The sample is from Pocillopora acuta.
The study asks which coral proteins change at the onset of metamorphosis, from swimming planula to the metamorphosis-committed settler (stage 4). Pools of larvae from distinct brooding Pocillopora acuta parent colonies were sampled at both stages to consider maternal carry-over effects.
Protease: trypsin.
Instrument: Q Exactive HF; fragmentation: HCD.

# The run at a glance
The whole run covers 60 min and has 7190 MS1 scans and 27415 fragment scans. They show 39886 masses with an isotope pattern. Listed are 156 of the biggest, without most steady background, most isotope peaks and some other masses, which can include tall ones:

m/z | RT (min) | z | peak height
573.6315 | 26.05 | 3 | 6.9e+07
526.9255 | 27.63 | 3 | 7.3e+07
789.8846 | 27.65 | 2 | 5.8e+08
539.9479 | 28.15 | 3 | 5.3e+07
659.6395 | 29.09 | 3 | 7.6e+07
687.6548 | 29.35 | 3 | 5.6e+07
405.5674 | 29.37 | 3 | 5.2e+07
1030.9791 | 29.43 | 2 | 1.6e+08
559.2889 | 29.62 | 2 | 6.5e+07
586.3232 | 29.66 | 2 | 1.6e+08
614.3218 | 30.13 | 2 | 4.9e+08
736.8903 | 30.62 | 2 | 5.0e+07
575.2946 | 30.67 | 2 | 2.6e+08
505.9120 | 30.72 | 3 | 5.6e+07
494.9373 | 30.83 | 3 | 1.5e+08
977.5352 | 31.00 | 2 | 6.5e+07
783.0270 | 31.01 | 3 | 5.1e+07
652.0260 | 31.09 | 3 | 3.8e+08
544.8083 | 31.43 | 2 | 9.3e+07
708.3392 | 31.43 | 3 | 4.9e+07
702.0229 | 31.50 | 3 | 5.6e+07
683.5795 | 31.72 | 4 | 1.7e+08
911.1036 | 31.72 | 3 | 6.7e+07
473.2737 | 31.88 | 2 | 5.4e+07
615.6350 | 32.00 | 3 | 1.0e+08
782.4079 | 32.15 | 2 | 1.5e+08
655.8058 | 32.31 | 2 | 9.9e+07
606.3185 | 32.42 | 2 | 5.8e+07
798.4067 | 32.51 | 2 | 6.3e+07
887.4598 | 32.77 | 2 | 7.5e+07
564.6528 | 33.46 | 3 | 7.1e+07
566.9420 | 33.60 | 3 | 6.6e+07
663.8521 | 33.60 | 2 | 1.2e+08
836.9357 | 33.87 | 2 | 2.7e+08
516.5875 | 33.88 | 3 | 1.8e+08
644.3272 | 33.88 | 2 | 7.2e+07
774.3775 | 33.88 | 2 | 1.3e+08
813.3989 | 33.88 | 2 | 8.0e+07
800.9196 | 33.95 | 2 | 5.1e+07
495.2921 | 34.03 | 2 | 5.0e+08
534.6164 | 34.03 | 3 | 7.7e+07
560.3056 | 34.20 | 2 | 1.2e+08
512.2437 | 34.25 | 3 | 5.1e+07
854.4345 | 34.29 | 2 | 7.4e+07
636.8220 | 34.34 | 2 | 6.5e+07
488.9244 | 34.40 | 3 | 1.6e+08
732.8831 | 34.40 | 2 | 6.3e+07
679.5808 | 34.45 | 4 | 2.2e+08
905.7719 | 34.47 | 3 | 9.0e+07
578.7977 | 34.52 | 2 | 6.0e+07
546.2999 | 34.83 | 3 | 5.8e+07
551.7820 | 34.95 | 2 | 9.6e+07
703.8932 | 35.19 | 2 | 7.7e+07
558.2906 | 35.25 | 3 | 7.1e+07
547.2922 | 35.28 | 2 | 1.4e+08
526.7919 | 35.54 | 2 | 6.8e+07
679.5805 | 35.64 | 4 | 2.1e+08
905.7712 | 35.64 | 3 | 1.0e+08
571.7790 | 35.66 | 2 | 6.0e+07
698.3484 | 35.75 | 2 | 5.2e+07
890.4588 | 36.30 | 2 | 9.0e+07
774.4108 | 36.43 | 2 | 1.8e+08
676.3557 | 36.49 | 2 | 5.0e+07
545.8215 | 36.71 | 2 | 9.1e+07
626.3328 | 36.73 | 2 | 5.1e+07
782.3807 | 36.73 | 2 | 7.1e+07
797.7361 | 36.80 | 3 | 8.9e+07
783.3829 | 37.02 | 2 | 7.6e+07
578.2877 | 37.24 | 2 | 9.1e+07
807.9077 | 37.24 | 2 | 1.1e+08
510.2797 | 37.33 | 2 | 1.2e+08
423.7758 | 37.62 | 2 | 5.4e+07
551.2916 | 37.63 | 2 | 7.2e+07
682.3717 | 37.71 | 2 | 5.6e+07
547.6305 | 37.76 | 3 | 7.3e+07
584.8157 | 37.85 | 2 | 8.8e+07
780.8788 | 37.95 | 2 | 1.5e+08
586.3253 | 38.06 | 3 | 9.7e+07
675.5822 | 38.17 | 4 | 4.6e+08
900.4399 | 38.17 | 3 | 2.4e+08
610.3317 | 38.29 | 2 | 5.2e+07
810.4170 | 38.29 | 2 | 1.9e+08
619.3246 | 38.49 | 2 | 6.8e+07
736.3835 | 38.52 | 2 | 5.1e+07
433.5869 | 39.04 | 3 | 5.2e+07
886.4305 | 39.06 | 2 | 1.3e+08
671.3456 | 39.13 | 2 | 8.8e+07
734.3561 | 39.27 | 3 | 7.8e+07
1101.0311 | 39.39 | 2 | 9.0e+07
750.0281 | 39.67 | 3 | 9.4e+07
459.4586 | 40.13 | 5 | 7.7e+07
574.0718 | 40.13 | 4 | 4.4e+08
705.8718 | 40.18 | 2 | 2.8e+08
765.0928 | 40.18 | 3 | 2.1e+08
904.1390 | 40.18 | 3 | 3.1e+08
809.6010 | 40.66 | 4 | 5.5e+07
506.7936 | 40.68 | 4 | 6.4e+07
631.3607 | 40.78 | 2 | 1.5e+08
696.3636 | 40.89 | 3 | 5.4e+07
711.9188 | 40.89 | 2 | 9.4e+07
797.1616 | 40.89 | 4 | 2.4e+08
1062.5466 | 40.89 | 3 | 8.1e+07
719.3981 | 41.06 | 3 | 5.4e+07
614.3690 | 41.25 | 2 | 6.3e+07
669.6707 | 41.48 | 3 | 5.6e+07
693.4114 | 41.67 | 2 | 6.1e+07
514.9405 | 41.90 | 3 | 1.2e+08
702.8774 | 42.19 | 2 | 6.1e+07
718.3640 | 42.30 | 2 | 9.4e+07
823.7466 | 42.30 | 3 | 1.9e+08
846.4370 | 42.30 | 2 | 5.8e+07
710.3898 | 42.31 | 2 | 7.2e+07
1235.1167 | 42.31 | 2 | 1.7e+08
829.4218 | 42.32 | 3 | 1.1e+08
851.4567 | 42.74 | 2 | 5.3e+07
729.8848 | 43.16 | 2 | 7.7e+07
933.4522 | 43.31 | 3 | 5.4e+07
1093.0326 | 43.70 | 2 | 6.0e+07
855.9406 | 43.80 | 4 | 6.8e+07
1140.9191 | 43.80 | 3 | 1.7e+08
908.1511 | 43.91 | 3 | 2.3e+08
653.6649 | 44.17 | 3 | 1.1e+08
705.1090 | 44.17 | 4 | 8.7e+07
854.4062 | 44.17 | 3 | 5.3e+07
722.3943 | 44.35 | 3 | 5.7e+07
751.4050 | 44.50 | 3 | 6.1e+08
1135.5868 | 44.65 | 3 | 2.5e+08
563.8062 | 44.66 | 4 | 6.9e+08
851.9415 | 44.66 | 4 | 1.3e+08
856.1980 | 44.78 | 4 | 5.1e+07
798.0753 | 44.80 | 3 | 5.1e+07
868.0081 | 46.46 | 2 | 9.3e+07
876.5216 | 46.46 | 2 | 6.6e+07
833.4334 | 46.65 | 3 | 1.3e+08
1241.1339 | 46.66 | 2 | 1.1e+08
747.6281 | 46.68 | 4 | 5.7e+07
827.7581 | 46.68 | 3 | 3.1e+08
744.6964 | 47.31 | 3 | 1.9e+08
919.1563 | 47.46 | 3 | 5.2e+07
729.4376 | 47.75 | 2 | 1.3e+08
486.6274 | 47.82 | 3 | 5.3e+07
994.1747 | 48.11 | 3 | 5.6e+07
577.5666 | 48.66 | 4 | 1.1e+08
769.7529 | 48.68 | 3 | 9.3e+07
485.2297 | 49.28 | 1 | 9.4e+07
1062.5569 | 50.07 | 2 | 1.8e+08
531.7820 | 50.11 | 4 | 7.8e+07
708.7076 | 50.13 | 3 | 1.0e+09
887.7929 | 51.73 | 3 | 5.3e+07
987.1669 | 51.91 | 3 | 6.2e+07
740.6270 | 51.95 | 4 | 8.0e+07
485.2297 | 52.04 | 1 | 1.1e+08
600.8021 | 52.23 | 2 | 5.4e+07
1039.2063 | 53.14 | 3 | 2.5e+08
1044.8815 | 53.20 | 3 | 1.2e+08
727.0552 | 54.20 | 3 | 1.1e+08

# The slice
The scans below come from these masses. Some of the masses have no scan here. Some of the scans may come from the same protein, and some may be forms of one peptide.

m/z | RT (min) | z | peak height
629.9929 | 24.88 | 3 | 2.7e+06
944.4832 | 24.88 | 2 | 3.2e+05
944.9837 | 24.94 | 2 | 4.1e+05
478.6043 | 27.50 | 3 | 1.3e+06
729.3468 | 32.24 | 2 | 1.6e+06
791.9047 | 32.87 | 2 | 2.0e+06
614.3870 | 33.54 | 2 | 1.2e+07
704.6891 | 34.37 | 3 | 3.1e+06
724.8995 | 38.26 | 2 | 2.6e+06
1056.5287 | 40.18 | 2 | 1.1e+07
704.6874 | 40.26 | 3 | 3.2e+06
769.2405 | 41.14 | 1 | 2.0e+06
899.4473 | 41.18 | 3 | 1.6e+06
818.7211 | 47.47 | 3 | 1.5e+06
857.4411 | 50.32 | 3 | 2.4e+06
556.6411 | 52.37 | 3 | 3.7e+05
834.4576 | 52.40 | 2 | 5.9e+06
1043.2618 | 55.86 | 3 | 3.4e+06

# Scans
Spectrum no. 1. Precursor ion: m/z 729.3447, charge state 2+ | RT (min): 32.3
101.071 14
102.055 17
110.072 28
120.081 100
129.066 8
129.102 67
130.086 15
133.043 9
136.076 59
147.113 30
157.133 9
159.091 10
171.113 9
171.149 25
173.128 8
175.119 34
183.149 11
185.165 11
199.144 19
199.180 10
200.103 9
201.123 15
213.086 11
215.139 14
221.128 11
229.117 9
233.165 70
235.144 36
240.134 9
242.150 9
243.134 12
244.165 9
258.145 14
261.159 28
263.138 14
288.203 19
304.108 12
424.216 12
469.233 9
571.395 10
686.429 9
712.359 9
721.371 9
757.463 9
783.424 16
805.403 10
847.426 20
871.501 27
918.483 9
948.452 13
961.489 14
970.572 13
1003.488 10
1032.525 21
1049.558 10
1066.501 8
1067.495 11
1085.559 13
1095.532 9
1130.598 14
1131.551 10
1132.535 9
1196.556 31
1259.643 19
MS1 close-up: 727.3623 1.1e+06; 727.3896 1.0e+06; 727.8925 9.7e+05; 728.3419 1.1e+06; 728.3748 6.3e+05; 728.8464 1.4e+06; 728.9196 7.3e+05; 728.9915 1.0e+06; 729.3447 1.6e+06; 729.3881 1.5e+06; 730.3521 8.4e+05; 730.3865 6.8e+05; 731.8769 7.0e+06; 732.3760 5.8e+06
Putative peptide: FLETEDWM[Oxidation]IQK via the M+2 peak
Estimated confidence: 55%
Other contenders: other, 45%
From: Epidermal retinol dehydrogenase 2 (pdam_00007173, A0A3M6TE89, Pocillopora damicornis), if the peptide is right
Interpreted peaks: 147.11: y1+ | 721.37: y5+ | 1066.50: y8+ | 261.16: b2+ | 129.10: y1-H2O+ | 130.09: y1-NH3+ | 258.15: y2-NH3+ | 233.17: a2+ | 101.07: immonium Q | 102.06: immonium E | 120.08: immonium F | 159.09: immonium W | 1067.50: y8+ isotope

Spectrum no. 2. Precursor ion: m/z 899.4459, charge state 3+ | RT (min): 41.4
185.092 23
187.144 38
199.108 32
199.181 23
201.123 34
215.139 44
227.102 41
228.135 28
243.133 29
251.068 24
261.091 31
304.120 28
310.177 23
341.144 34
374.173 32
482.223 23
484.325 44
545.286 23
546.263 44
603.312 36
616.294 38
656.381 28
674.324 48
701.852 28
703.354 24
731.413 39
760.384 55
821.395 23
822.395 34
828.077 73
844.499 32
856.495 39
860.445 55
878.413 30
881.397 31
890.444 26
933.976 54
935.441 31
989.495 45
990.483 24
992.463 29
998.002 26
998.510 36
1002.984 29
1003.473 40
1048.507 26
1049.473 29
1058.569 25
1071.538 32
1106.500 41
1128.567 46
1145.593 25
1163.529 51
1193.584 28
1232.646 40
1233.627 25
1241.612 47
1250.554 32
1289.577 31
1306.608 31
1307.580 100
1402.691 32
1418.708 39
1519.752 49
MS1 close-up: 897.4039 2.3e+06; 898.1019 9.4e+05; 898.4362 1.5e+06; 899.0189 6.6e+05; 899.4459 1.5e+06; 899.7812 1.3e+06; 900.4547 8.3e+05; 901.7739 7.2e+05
Putative peptide: LTPENFQFSITGESSDVLKEAVER
Estimated confidence: 90%
Other contenders: -
From: Beta-hexosaminidase (PMEA_00007654, A0AAU9WL61, Pocillopora meandrina)
Interpreted peaks: 603.31: y5+ | 731.41: y6+ | 844.50: y7+ | 1058.57: y9+ | 1232.65: y11+ | 1418.71: y13+ | 1519.75: y14+ | 760.38: y14++ | 860.45: y16++ | 933.98: y17++ | 998.00: y18++ | 1071.54: y19++ | 1128.57: y20++ | 1241.61: y22++ | 828.08: y22+++ | 215.14: b2+ | 989.50: y18-NH3++ | 187.14: a2+ | 341.14: internal-PEN | 998.51: y18++ isotope

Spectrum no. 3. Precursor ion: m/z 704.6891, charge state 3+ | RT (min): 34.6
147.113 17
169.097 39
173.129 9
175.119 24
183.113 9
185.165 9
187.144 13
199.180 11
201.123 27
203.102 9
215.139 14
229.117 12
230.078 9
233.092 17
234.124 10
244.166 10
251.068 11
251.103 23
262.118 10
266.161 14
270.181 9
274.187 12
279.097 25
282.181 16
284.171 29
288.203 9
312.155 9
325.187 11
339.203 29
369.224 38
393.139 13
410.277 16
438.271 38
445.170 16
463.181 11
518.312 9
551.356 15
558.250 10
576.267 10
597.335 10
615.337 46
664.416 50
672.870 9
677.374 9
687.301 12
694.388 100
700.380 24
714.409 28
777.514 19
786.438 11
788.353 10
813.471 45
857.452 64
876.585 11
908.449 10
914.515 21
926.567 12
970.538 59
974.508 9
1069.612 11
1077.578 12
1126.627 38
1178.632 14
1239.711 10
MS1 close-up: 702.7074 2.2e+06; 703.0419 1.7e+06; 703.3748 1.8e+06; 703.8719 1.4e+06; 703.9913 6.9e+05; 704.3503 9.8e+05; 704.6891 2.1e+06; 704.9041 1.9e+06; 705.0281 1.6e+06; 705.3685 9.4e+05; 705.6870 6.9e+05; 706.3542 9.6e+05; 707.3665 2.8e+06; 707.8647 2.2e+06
Putative peptide: YDNFNLEDSHVLPGLIHK via the M+1 peak
Estimated confidence: 98%
Other contenders: -
From: GDP-L-fucose synthase (pdam_00018646, A0A3M6UDN1, Pocillopora damicornis)
Interpreted peaks: 147.11: y1+ | 284.17: y2+ | 664.42: y6+ | 777.51: y7+ | 672.87: y12++ | 786.44: y14++ | 974.51: y17++ | 279.10: b2+ | 393.14: b3+ | 266.16: y2-H2O+ | 251.10: a2+

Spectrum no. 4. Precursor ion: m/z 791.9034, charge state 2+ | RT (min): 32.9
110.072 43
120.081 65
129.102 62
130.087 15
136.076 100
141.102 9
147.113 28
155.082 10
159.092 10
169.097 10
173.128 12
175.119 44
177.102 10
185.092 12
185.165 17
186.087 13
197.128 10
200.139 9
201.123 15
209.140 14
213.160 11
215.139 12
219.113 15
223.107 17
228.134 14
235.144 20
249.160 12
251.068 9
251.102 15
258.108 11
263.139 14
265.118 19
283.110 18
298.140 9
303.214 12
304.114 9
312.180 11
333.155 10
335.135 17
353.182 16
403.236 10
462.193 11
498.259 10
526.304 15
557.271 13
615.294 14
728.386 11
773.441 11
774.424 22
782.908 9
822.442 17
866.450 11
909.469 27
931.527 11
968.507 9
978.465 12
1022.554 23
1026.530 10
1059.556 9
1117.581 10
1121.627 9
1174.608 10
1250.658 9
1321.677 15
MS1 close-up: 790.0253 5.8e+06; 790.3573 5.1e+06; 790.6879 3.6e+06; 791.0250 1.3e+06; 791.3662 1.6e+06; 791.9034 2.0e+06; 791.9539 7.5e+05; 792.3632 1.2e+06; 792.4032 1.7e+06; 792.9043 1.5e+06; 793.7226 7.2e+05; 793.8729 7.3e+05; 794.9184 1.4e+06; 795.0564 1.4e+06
Putative peptide: GFQEVISPNIYSTK
Estimated confidence: 90%
Other contenders: -
From: threonine--tRNA ligase (pdam_00017062, A0A3M6TR43, Pocillopora damicornis)
Interpreted peaks: 147.11: y1+ | 498.26: y4+ | 822.44: y7+ | 909.47: y8+ | 1022.55: y9+ | 1121.63: y10+ | 1250.66: y11+ | 333.16: b3+ | 462.19: b4+ | 129.10: y1-H2O+ | 130.09: y1-NH3+ | 177.10: a2+ | 782.91: precursor-H2O++ | 120.08: immonium F | 136.08: immonium Y

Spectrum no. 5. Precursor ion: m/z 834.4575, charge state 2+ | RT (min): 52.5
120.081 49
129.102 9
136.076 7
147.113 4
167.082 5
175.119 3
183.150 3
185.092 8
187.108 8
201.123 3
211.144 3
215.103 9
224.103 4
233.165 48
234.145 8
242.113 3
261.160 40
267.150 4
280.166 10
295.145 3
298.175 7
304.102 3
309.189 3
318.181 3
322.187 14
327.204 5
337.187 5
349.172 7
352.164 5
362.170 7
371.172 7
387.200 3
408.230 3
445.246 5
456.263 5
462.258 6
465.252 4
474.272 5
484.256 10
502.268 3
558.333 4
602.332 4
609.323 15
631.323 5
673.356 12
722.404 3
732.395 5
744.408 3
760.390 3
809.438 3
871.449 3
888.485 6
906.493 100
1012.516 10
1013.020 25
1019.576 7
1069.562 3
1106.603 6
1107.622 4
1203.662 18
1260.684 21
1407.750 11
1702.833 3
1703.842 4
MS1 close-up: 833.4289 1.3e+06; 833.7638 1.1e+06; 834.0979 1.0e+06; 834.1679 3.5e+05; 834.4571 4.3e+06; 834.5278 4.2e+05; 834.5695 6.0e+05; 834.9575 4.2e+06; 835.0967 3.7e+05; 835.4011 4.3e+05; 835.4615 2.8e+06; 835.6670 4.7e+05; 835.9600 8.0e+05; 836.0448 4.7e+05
Putative peptide: IFFGPSIPSIFLDSK
Estimated confidence: 99%
Other contenders: -
From: Band 7 domain-containing protein (pdam_00001060, A0A3M6V270, Pocillopora damicornis)
Interpreted peaks: 147.11: y1+ | 234.15: y2+ | 349.17: y3+ | 462.26: y4+ | 609.32: y5+ | 722.40: y6+ | 809.44: y7+ | 906.49: y8+ | 1019.58: y9+ | 1106.60: y10+ | 1203.66: y11+ | 602.33: y11++ | 1260.68: y12+ | 1407.75: y13+ | 261.16: b2+ | 408.23: b3+ | 465.25: b4+ | 129.10: y1-H2O+ | 888.49: y8-H2O+ | 631.32: b6-H2O+ | 744.41: b7-H2O+ | 233.17: a2+ | 167.08: internal-PS-H2O | 183.15: internal-IP-CO | 185.09: internal-PS | 201.12: internal-SI | 211.14: internal-IP | 224.10: internal-GPS-H2O | 242.11: internal-GPS | 267.15: internal-FF-CO | 280.17: internal-PSI-H2O | 295.15: internal-FF | 298.18: internal-PSI | 352.16: internal-FFG | 445.25: internal-PSIF | 558.33: internal-PSIFL | 673.36: internal-PSIFLD | 120.08: immonium F

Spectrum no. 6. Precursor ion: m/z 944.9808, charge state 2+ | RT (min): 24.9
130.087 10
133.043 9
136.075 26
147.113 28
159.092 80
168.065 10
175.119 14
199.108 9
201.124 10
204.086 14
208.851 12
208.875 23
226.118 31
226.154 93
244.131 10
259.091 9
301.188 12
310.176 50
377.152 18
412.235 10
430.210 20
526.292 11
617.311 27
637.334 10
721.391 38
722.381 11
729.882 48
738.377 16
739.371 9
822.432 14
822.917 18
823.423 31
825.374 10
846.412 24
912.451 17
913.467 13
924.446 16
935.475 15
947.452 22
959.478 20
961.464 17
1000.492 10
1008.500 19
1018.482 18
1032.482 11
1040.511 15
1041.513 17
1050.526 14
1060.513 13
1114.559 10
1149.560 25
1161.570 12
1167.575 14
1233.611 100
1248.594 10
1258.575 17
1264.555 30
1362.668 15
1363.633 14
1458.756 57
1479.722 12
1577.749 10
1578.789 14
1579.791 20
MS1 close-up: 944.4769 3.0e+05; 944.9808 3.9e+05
Putative peptide: GSVWPKPQGETPSGAVYK via the M+1 peak
Estimated confidence: 99%
Other contenders: -
From: Beta-hexosaminidase (PMEA_00007654, A0AAU9WL61, Pocillopora meandrina)
Interpreted peaks: 147.11: y1+ | 310.18: y2+ | 721.39: y7+ | 822.43: y8+ | 1008.50: y10+ | 1233.61: y12+ | 617.31: y12++ | 1458.76: y14+ | 729.88: y14++ | 822.92: y15++ | 244.13: b3+ | 430.21: b4+ | 1167.58: b11+ | 1479.72: b15+ | 1578.79: b16+ | 130.09: y1-NH3+ | 226.12: b3-H2O+ | 1149.56: b11-H2O+ | 935.48: precursor-H2O++ | 199.11: internal-TP | 226.15: internal-PK | 412.24: internal-WPK | 637.33: internal-PKPQGE | 136.08: immonium Y | 159.09: immonium W | 823.42: y15++ isotope | 1579.79: b16+ isotope

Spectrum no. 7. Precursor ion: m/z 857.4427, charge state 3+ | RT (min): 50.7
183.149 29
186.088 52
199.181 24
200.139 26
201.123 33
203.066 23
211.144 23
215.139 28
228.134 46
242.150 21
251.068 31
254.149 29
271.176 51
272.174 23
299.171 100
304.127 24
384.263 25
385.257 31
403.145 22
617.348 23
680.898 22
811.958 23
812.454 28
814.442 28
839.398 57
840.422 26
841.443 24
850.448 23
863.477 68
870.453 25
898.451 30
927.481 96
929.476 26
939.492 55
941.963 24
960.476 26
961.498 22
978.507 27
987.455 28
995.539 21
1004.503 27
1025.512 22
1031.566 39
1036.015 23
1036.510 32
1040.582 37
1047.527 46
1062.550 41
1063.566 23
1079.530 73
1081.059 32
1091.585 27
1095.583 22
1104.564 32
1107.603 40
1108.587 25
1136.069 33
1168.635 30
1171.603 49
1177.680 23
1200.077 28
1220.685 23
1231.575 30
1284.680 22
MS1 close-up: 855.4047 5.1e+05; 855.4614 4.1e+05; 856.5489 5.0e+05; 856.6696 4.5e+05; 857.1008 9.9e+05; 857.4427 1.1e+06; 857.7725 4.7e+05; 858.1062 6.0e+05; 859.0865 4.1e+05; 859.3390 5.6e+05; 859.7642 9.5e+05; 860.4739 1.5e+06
Putative peptide: GGALLSSTSGPGYHIMIPFLTM[Oxidation]FR via the M+1 peak
Estimated confidence: 80%
Other contenders: GGALLSSTSGPGYHIMIP[Oxidation]FLTMFR via the M+1 peak, 5%
Positional isomers that this scan does not fully resolve.
From: Band 7 domain-containing protein (pdam_00001060, A0A3M6V270, Pocillopora damicornis)
Interpreted peaks (top candidate): 927.48: y7+ | 1171.60: y9+ | 1284.68: y10+ | 898.45: y15++ | 941.96: y16++ | 1036.02: y18++ | 1079.53: y19++ | 1136.07: y20++ | 186.09: b3+ | 299.17: b4+ | 870.45: b18++ | 863.48: y7-CH4SO+ | 1107.60: y9-CH4SO+ | 1220.69: y10-CH4SO+ | 1047.53: y19-CH4SO++ | 271.18: a4+ | 242.15: internal-GAL | 1036.51: y18++ isotope

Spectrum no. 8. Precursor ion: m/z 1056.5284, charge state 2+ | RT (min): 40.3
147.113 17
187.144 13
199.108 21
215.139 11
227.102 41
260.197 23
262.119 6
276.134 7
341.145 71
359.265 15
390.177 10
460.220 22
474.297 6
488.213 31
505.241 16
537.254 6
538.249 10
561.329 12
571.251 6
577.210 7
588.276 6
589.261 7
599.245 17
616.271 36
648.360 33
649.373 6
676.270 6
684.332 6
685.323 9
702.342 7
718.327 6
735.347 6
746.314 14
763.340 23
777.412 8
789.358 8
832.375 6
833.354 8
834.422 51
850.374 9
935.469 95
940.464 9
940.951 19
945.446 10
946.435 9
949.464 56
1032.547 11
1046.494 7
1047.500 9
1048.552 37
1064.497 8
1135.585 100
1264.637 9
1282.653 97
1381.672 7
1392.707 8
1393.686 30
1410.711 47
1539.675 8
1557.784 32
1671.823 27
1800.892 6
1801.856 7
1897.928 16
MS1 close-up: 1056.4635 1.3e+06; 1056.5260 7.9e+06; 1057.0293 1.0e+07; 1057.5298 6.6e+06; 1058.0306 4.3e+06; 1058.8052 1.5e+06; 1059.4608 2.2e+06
Against scan 2, this peptide measures about 584.27 Da lighter. Recurring here: scan 2's b2+. Shifted by that mass, divided by the ion's charge: scan 2's y9+ to 474.30 (y4+ here), y11+ to 648.36 (y6+ here), y13+ to 834.42 (y8+ here), y14+ to 935.47 (y9+ here), y22++ to 949.46 (y17++ here).
Putative peptide: LTPENFQFSITGESSDVLK
Estimated confidence: 99%
Other contenders: -
From: Beta-hexosaminidase (PMEA_00007654, A0AAU9WL61, Pocillopora meandrina)
Interpreted peaks: 147.11: y1+ | 260.20: y2+ | 359.27: y3+ | 474.30: y4+ | 561.33: y5+ | 648.36: y6+ | 834.42: y8+ | 935.47: y9+ | 1048.55: y10+ | 1135.59: y11+ | 1282.65: y12+ | 1410.71: y13+ | 1557.78: y14+ | 1671.82: y15+ | 1897.93: y17+ | 949.46: y17++ | 215.14: b2+ | 702.34: b6+ | 1064.50: b9+ | 1264.64: y12-H2O+ | 1392.71: y13-H2O+ | 1393.69: y13-NH3+ | 940.46: y17-H2O++ | 940.95: y17-NH3++ | 538.25: b5-NH3+ | 684.33: b6-H2O+ | 685.32: b6-NH3+ | 1046.49: b9-H2O+ | 187.14: a2+ | 199.11: internal-TP | 227.10: internal-PE | 262.12: internal-NF | 276.13: internal-FQ | 341.15: internal-PEN | 390.18: internal-NFQ | 488.21: internal-PENF | 616.27: internal-PENFQ | 763.34: internal-PENFQF | 1047.50: b9-H2O+ isotope

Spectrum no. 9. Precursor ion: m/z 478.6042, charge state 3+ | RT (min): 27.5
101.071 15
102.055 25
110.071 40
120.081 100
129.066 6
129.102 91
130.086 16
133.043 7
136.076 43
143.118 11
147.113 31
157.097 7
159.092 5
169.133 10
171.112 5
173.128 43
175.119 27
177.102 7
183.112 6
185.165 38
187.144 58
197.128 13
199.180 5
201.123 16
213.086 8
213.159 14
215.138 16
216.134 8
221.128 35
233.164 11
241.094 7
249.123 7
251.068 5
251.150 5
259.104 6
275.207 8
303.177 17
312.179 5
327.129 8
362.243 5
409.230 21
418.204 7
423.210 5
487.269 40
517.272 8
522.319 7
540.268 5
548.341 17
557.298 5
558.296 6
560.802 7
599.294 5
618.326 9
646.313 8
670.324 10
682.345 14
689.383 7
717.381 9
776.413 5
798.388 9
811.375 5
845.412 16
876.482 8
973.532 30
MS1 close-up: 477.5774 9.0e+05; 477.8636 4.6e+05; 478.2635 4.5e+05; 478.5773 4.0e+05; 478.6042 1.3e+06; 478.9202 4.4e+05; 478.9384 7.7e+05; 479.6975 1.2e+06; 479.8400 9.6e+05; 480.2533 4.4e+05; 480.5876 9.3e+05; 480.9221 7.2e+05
Putative peptide: VLTFPDNVSVSKK
Estimated confidence: 99%
Other contenders: -
From: Beta-hexosaminidase (PMEA_00007654, A0AAU9WL61, Pocillopora meandrina)
Interpreted peaks: 147.11: y1+ | 275.21: y2+ | 362.24: y3+ | 548.34: y5+ | 876.48: y8+ | 973.53: y9+ | 487.27: y9++ | 560.80: y10++ | 213.16: b2+ | 129.10: y1-H2O+ | 130.09: y1-NH3+ | 185.17: a2+ | 327.13: internal-PDN | 120.08: immonium F

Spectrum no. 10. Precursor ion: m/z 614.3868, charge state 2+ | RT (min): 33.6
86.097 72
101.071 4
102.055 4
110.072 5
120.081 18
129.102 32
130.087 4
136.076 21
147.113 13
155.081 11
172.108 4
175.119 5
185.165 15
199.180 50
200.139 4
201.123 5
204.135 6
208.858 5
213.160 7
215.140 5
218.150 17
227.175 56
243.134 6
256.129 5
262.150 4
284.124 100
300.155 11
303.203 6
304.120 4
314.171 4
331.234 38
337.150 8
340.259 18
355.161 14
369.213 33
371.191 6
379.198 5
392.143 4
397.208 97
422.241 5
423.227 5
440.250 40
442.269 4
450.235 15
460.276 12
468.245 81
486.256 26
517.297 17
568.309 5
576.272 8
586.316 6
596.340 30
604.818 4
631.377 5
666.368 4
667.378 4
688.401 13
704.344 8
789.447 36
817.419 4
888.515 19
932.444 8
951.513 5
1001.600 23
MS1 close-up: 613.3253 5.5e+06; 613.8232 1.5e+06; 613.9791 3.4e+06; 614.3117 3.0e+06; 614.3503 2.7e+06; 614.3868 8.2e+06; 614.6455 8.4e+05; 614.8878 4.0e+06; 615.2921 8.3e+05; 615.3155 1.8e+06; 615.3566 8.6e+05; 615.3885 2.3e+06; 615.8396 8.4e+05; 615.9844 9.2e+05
Putative peptide: IILVTGGTGLVGK
Estimated confidence: 99%
Other contenders: -
From: GDP-L-fucose synthase (pdam_00018646, A0A3M6UDN1, Pocillopora damicornis)
Interpreted peaks: 147.11: y1+ | 204.14: y2+ | 303.20: y3+ | 631.38: y7+ | 688.40: y8+ | 789.45: y9+ | 888.52: y10+ | 1001.60: y11+ | 227.18: b2+ | 340.26: b3+ | 129.10: y1-H2O+ | 130.09: y1-NH3+ | 199.18: a2+ | 86.10: immonium L/I

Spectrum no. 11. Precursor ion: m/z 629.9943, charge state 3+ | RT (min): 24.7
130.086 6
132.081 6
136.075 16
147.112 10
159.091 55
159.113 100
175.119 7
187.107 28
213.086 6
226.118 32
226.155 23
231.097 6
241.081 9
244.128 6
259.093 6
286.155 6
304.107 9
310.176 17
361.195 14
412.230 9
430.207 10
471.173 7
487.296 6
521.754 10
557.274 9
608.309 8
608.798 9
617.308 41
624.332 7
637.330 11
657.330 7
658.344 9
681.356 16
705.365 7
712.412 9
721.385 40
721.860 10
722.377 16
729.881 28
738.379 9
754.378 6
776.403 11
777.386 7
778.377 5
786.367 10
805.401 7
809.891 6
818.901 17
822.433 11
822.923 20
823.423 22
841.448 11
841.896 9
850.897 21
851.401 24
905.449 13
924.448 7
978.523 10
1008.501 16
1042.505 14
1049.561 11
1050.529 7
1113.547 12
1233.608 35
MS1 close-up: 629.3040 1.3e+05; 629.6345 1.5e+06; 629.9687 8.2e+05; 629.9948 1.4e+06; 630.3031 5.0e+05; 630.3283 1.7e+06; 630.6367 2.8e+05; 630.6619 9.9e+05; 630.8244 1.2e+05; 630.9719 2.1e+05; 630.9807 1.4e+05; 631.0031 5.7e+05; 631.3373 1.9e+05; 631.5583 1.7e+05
Putative peptide: GSVWPKPQGETPSGAVYK
Estimated confidence: 99%
Other contenders: -
From: Beta-hexosaminidase (PMEA_00007654, A0AAU9WL61, Pocillopora meandrina)
Interpreted peaks: 147.11: y1+ | 310.18: y2+ | 624.33: y6+ | 721.39: y7+ | 361.20: y7++ | 822.43: y8+ | 1008.50: y10+ | 1233.61: y12+ | 617.31: y12++ | 681.36: y13++ | 729.88: y14++ | 822.92: y15++ | 244.13: b3+ | 430.21: b4+ | 130.09: y1-NH3+ | 805.40: y8-NH3+ | 608.31: y12-H2O++ | 608.80: y12-NH3++ | 226.12: b3-H2O+ | 159.11: internal-SV-CO | 187.11: internal-SV | 213.09: internal-ET-H2O | 226.16: internal-PK | 231.10: internal-ET | 286.16: internal-VW | 412.23: internal-WPK | 637.33: internal-PKPQGE | 136.08: immonium Y | 159.09: immonium W | 823.42: y15++ isotope

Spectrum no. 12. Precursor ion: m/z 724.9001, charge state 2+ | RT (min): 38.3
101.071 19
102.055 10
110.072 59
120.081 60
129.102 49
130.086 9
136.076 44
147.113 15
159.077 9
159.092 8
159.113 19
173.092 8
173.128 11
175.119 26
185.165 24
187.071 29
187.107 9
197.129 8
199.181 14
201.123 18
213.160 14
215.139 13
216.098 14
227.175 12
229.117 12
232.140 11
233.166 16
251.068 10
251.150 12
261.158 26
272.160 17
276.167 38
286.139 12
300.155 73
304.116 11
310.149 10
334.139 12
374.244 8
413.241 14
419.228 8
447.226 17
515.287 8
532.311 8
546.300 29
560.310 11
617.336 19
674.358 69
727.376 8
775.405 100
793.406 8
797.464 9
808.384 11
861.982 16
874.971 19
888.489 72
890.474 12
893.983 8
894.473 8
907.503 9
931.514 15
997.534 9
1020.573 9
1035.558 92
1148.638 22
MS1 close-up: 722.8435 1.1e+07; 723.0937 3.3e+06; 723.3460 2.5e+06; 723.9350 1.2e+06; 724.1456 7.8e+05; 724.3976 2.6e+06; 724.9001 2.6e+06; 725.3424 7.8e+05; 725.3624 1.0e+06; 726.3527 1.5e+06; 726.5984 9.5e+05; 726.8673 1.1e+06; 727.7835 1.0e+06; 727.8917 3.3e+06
Putative peptide: GEIIFLTGAGSGIGR via the M+1 peak
Estimated confidence: 99%
Other contenders: -
From: Epidermal retinol dehydrogenase 2 (pdam_00007173, A0A3M6TE89, Pocillopora damicornis)
Interpreted peaks: 175.12: y1+ | 232.14: y2+ | 546.30: y6+ | 617.34: y7+ | 674.36: y8+ | 775.41: y9+ | 888.49: y10+ | 1035.56: y11+ | 1148.64: y12+ | 187.07: b2+ | 300.16: b3+ | 413.24: b4+ | 560.31: b5+ | 159.08: a2+ | 272.16: a3+ | 532.31: a5+ | 197.13: internal-LT-H2O | 199.18: internal-II-CO | 215.14: internal-LT | 216.10: internal-AGS | 227.18: internal-II | 233.17: internal-IF-CO | 261.16: internal-IF | 374.24: internal-IIF | 419.23: internal-FLTG | 102.06: immonium E | 120.08: immonium F

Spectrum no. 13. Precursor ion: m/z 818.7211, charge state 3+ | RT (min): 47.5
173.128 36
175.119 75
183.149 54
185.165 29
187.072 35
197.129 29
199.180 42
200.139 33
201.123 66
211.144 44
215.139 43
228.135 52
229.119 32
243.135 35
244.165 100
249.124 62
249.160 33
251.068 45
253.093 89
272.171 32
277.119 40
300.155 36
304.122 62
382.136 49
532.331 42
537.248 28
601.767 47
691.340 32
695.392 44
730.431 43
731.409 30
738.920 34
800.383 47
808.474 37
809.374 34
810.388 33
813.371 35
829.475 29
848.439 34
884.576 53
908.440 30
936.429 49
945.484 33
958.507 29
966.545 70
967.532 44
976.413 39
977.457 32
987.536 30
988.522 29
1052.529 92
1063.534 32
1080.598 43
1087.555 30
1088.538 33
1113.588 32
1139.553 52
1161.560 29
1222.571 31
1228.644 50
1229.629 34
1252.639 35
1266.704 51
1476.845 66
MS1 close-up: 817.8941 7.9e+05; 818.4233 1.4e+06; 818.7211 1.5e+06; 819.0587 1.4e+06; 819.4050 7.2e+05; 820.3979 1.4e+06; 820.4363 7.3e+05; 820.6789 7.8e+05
Putative peptide: DHELFFFHELSPGSC[Carbamidomethyl]FFLPK
Estimated confidence: 90%
Other contenders: -
From: threonine--tRNA ligase (pdam_00017062, A0A3M6TR43, Pocillopora damicornis)
Interpreted peaks: 244.17: y2+ | 1052.53: y9+ | 1139.55: y10+ | 1252.64: y11+ | 691.34: y12++ | 253.09: b2+ | 382.14: b3+ | 936.43: b7+ | 537.25: b8++ | 601.77: b9++ | 1161.56: y19-NH3++ | 813.37: b14-H2O++

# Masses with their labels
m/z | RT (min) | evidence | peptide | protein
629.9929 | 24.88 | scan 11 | GSVWPKPQGETPSGAVYK | Beta-hexosaminidase (A0AAU9WL61)
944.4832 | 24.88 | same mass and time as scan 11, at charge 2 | GSVWPKPQGETPSGAVYK | Beta-hexosaminidase (A0AAU9WL61)
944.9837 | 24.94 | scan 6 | GSVWPKPQGETPSGAVYK via the M+1 peak | Beta-hexosaminidase (A0AAU9WL61)
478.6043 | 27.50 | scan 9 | VLTFPDNVSVSKK | Beta-hexosaminidase (A0AAU9WL61)
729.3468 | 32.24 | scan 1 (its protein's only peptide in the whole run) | FLETEDWM[Oxidation]IQK via the M+2 peak (uncertain) | Epidermal retinol dehydrogenase 2 (A0A3M6TE89), if the peptide is right (rests on one peptide)
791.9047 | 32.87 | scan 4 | GFQEVISPNIYSTK | threonine--tRNA ligase (A0A3M6TR43)
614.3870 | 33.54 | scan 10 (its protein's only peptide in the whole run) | IILVTGGTGLVGK | GDP-L-fucose synthase (A0A3M6UDN1) (rests on one peptide)
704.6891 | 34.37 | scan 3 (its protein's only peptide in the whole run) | YDNFNLEDSHVLPGLIHK via the M+1 peak | GDP-L-fucose synthase (A0A3M6UDN1) (rests on one peptide)
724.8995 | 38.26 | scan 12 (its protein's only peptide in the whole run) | GEIIFLTGAGSGIGR via the M+1 peak | Epidermal retinol dehydrogenase 2 (A0A3M6TE89) (rests on one peptide)
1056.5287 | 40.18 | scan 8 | LTPENFQFSITGESSDVLK | Beta-hexosaminidase (A0AAU9WL61)
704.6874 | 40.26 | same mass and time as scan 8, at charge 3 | LTPENFQFSITGESSDVLK | Beta-hexosaminidase (A0AAU9WL61)
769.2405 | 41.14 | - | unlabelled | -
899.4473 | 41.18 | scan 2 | LTPENFQFSITGESSDVLKEAVER | Beta-hexosaminidase (A0AAU9WL61)
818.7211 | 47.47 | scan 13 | DHELFFFHELSPGSC[Carbamidomethyl]FFLPK | threonine--tRNA ligase (A0A3M6TR43)
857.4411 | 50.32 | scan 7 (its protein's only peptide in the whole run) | GGALLSSTSGPGYHIMIPFLTM[Oxidation]FR via the M+1 peak (site uncertain) | Band 7 domain-containing protein (A0A3M6V270) (rests on one peptide)
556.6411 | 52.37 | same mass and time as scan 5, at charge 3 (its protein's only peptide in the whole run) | IFFGPSIPSIFLDSK | Band 7 domain-containing protein (A0A3M6V270) (rests on one peptide)
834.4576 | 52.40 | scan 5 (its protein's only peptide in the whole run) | IFFGPSIPSIFLDSK | Band 7 domain-containing protein (A0A3M6V270) (rests on one peptide)
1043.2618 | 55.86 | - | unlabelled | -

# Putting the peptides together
- Scans 2, 6, 8, 9 and 11: 4 peptides of Beta-hexosaminidase (PMEA_00007654, A0AAU9WL61, Pocillopora meandrina). These scans cover residues 64-105 and 108-120 of its 557 residues.
- Scans 3 and 10: 2 peptides of GDP-L-fucose synthase (pdam_00018646, A0A3M6UDN1, Pocillopora damicornis). These scans cover residues 12-24 and 182-199 of its 249 residues.
- Scans 4 and 13: 2 peptides of threonine--tRNA ligase (pdam_00017062, A0A3M6TR43, Pocillopora damicornis). These scans cover residues 378-397 and 417-430 of its 709 residues.
- Scans 5 and 7: 2 peptides of Band 7 domain-containing protein (pdam_00001060, A0A3M6V270, Pocillopora damicornis). These scans cover residues 36-59 and 309-323 of its 347 residues.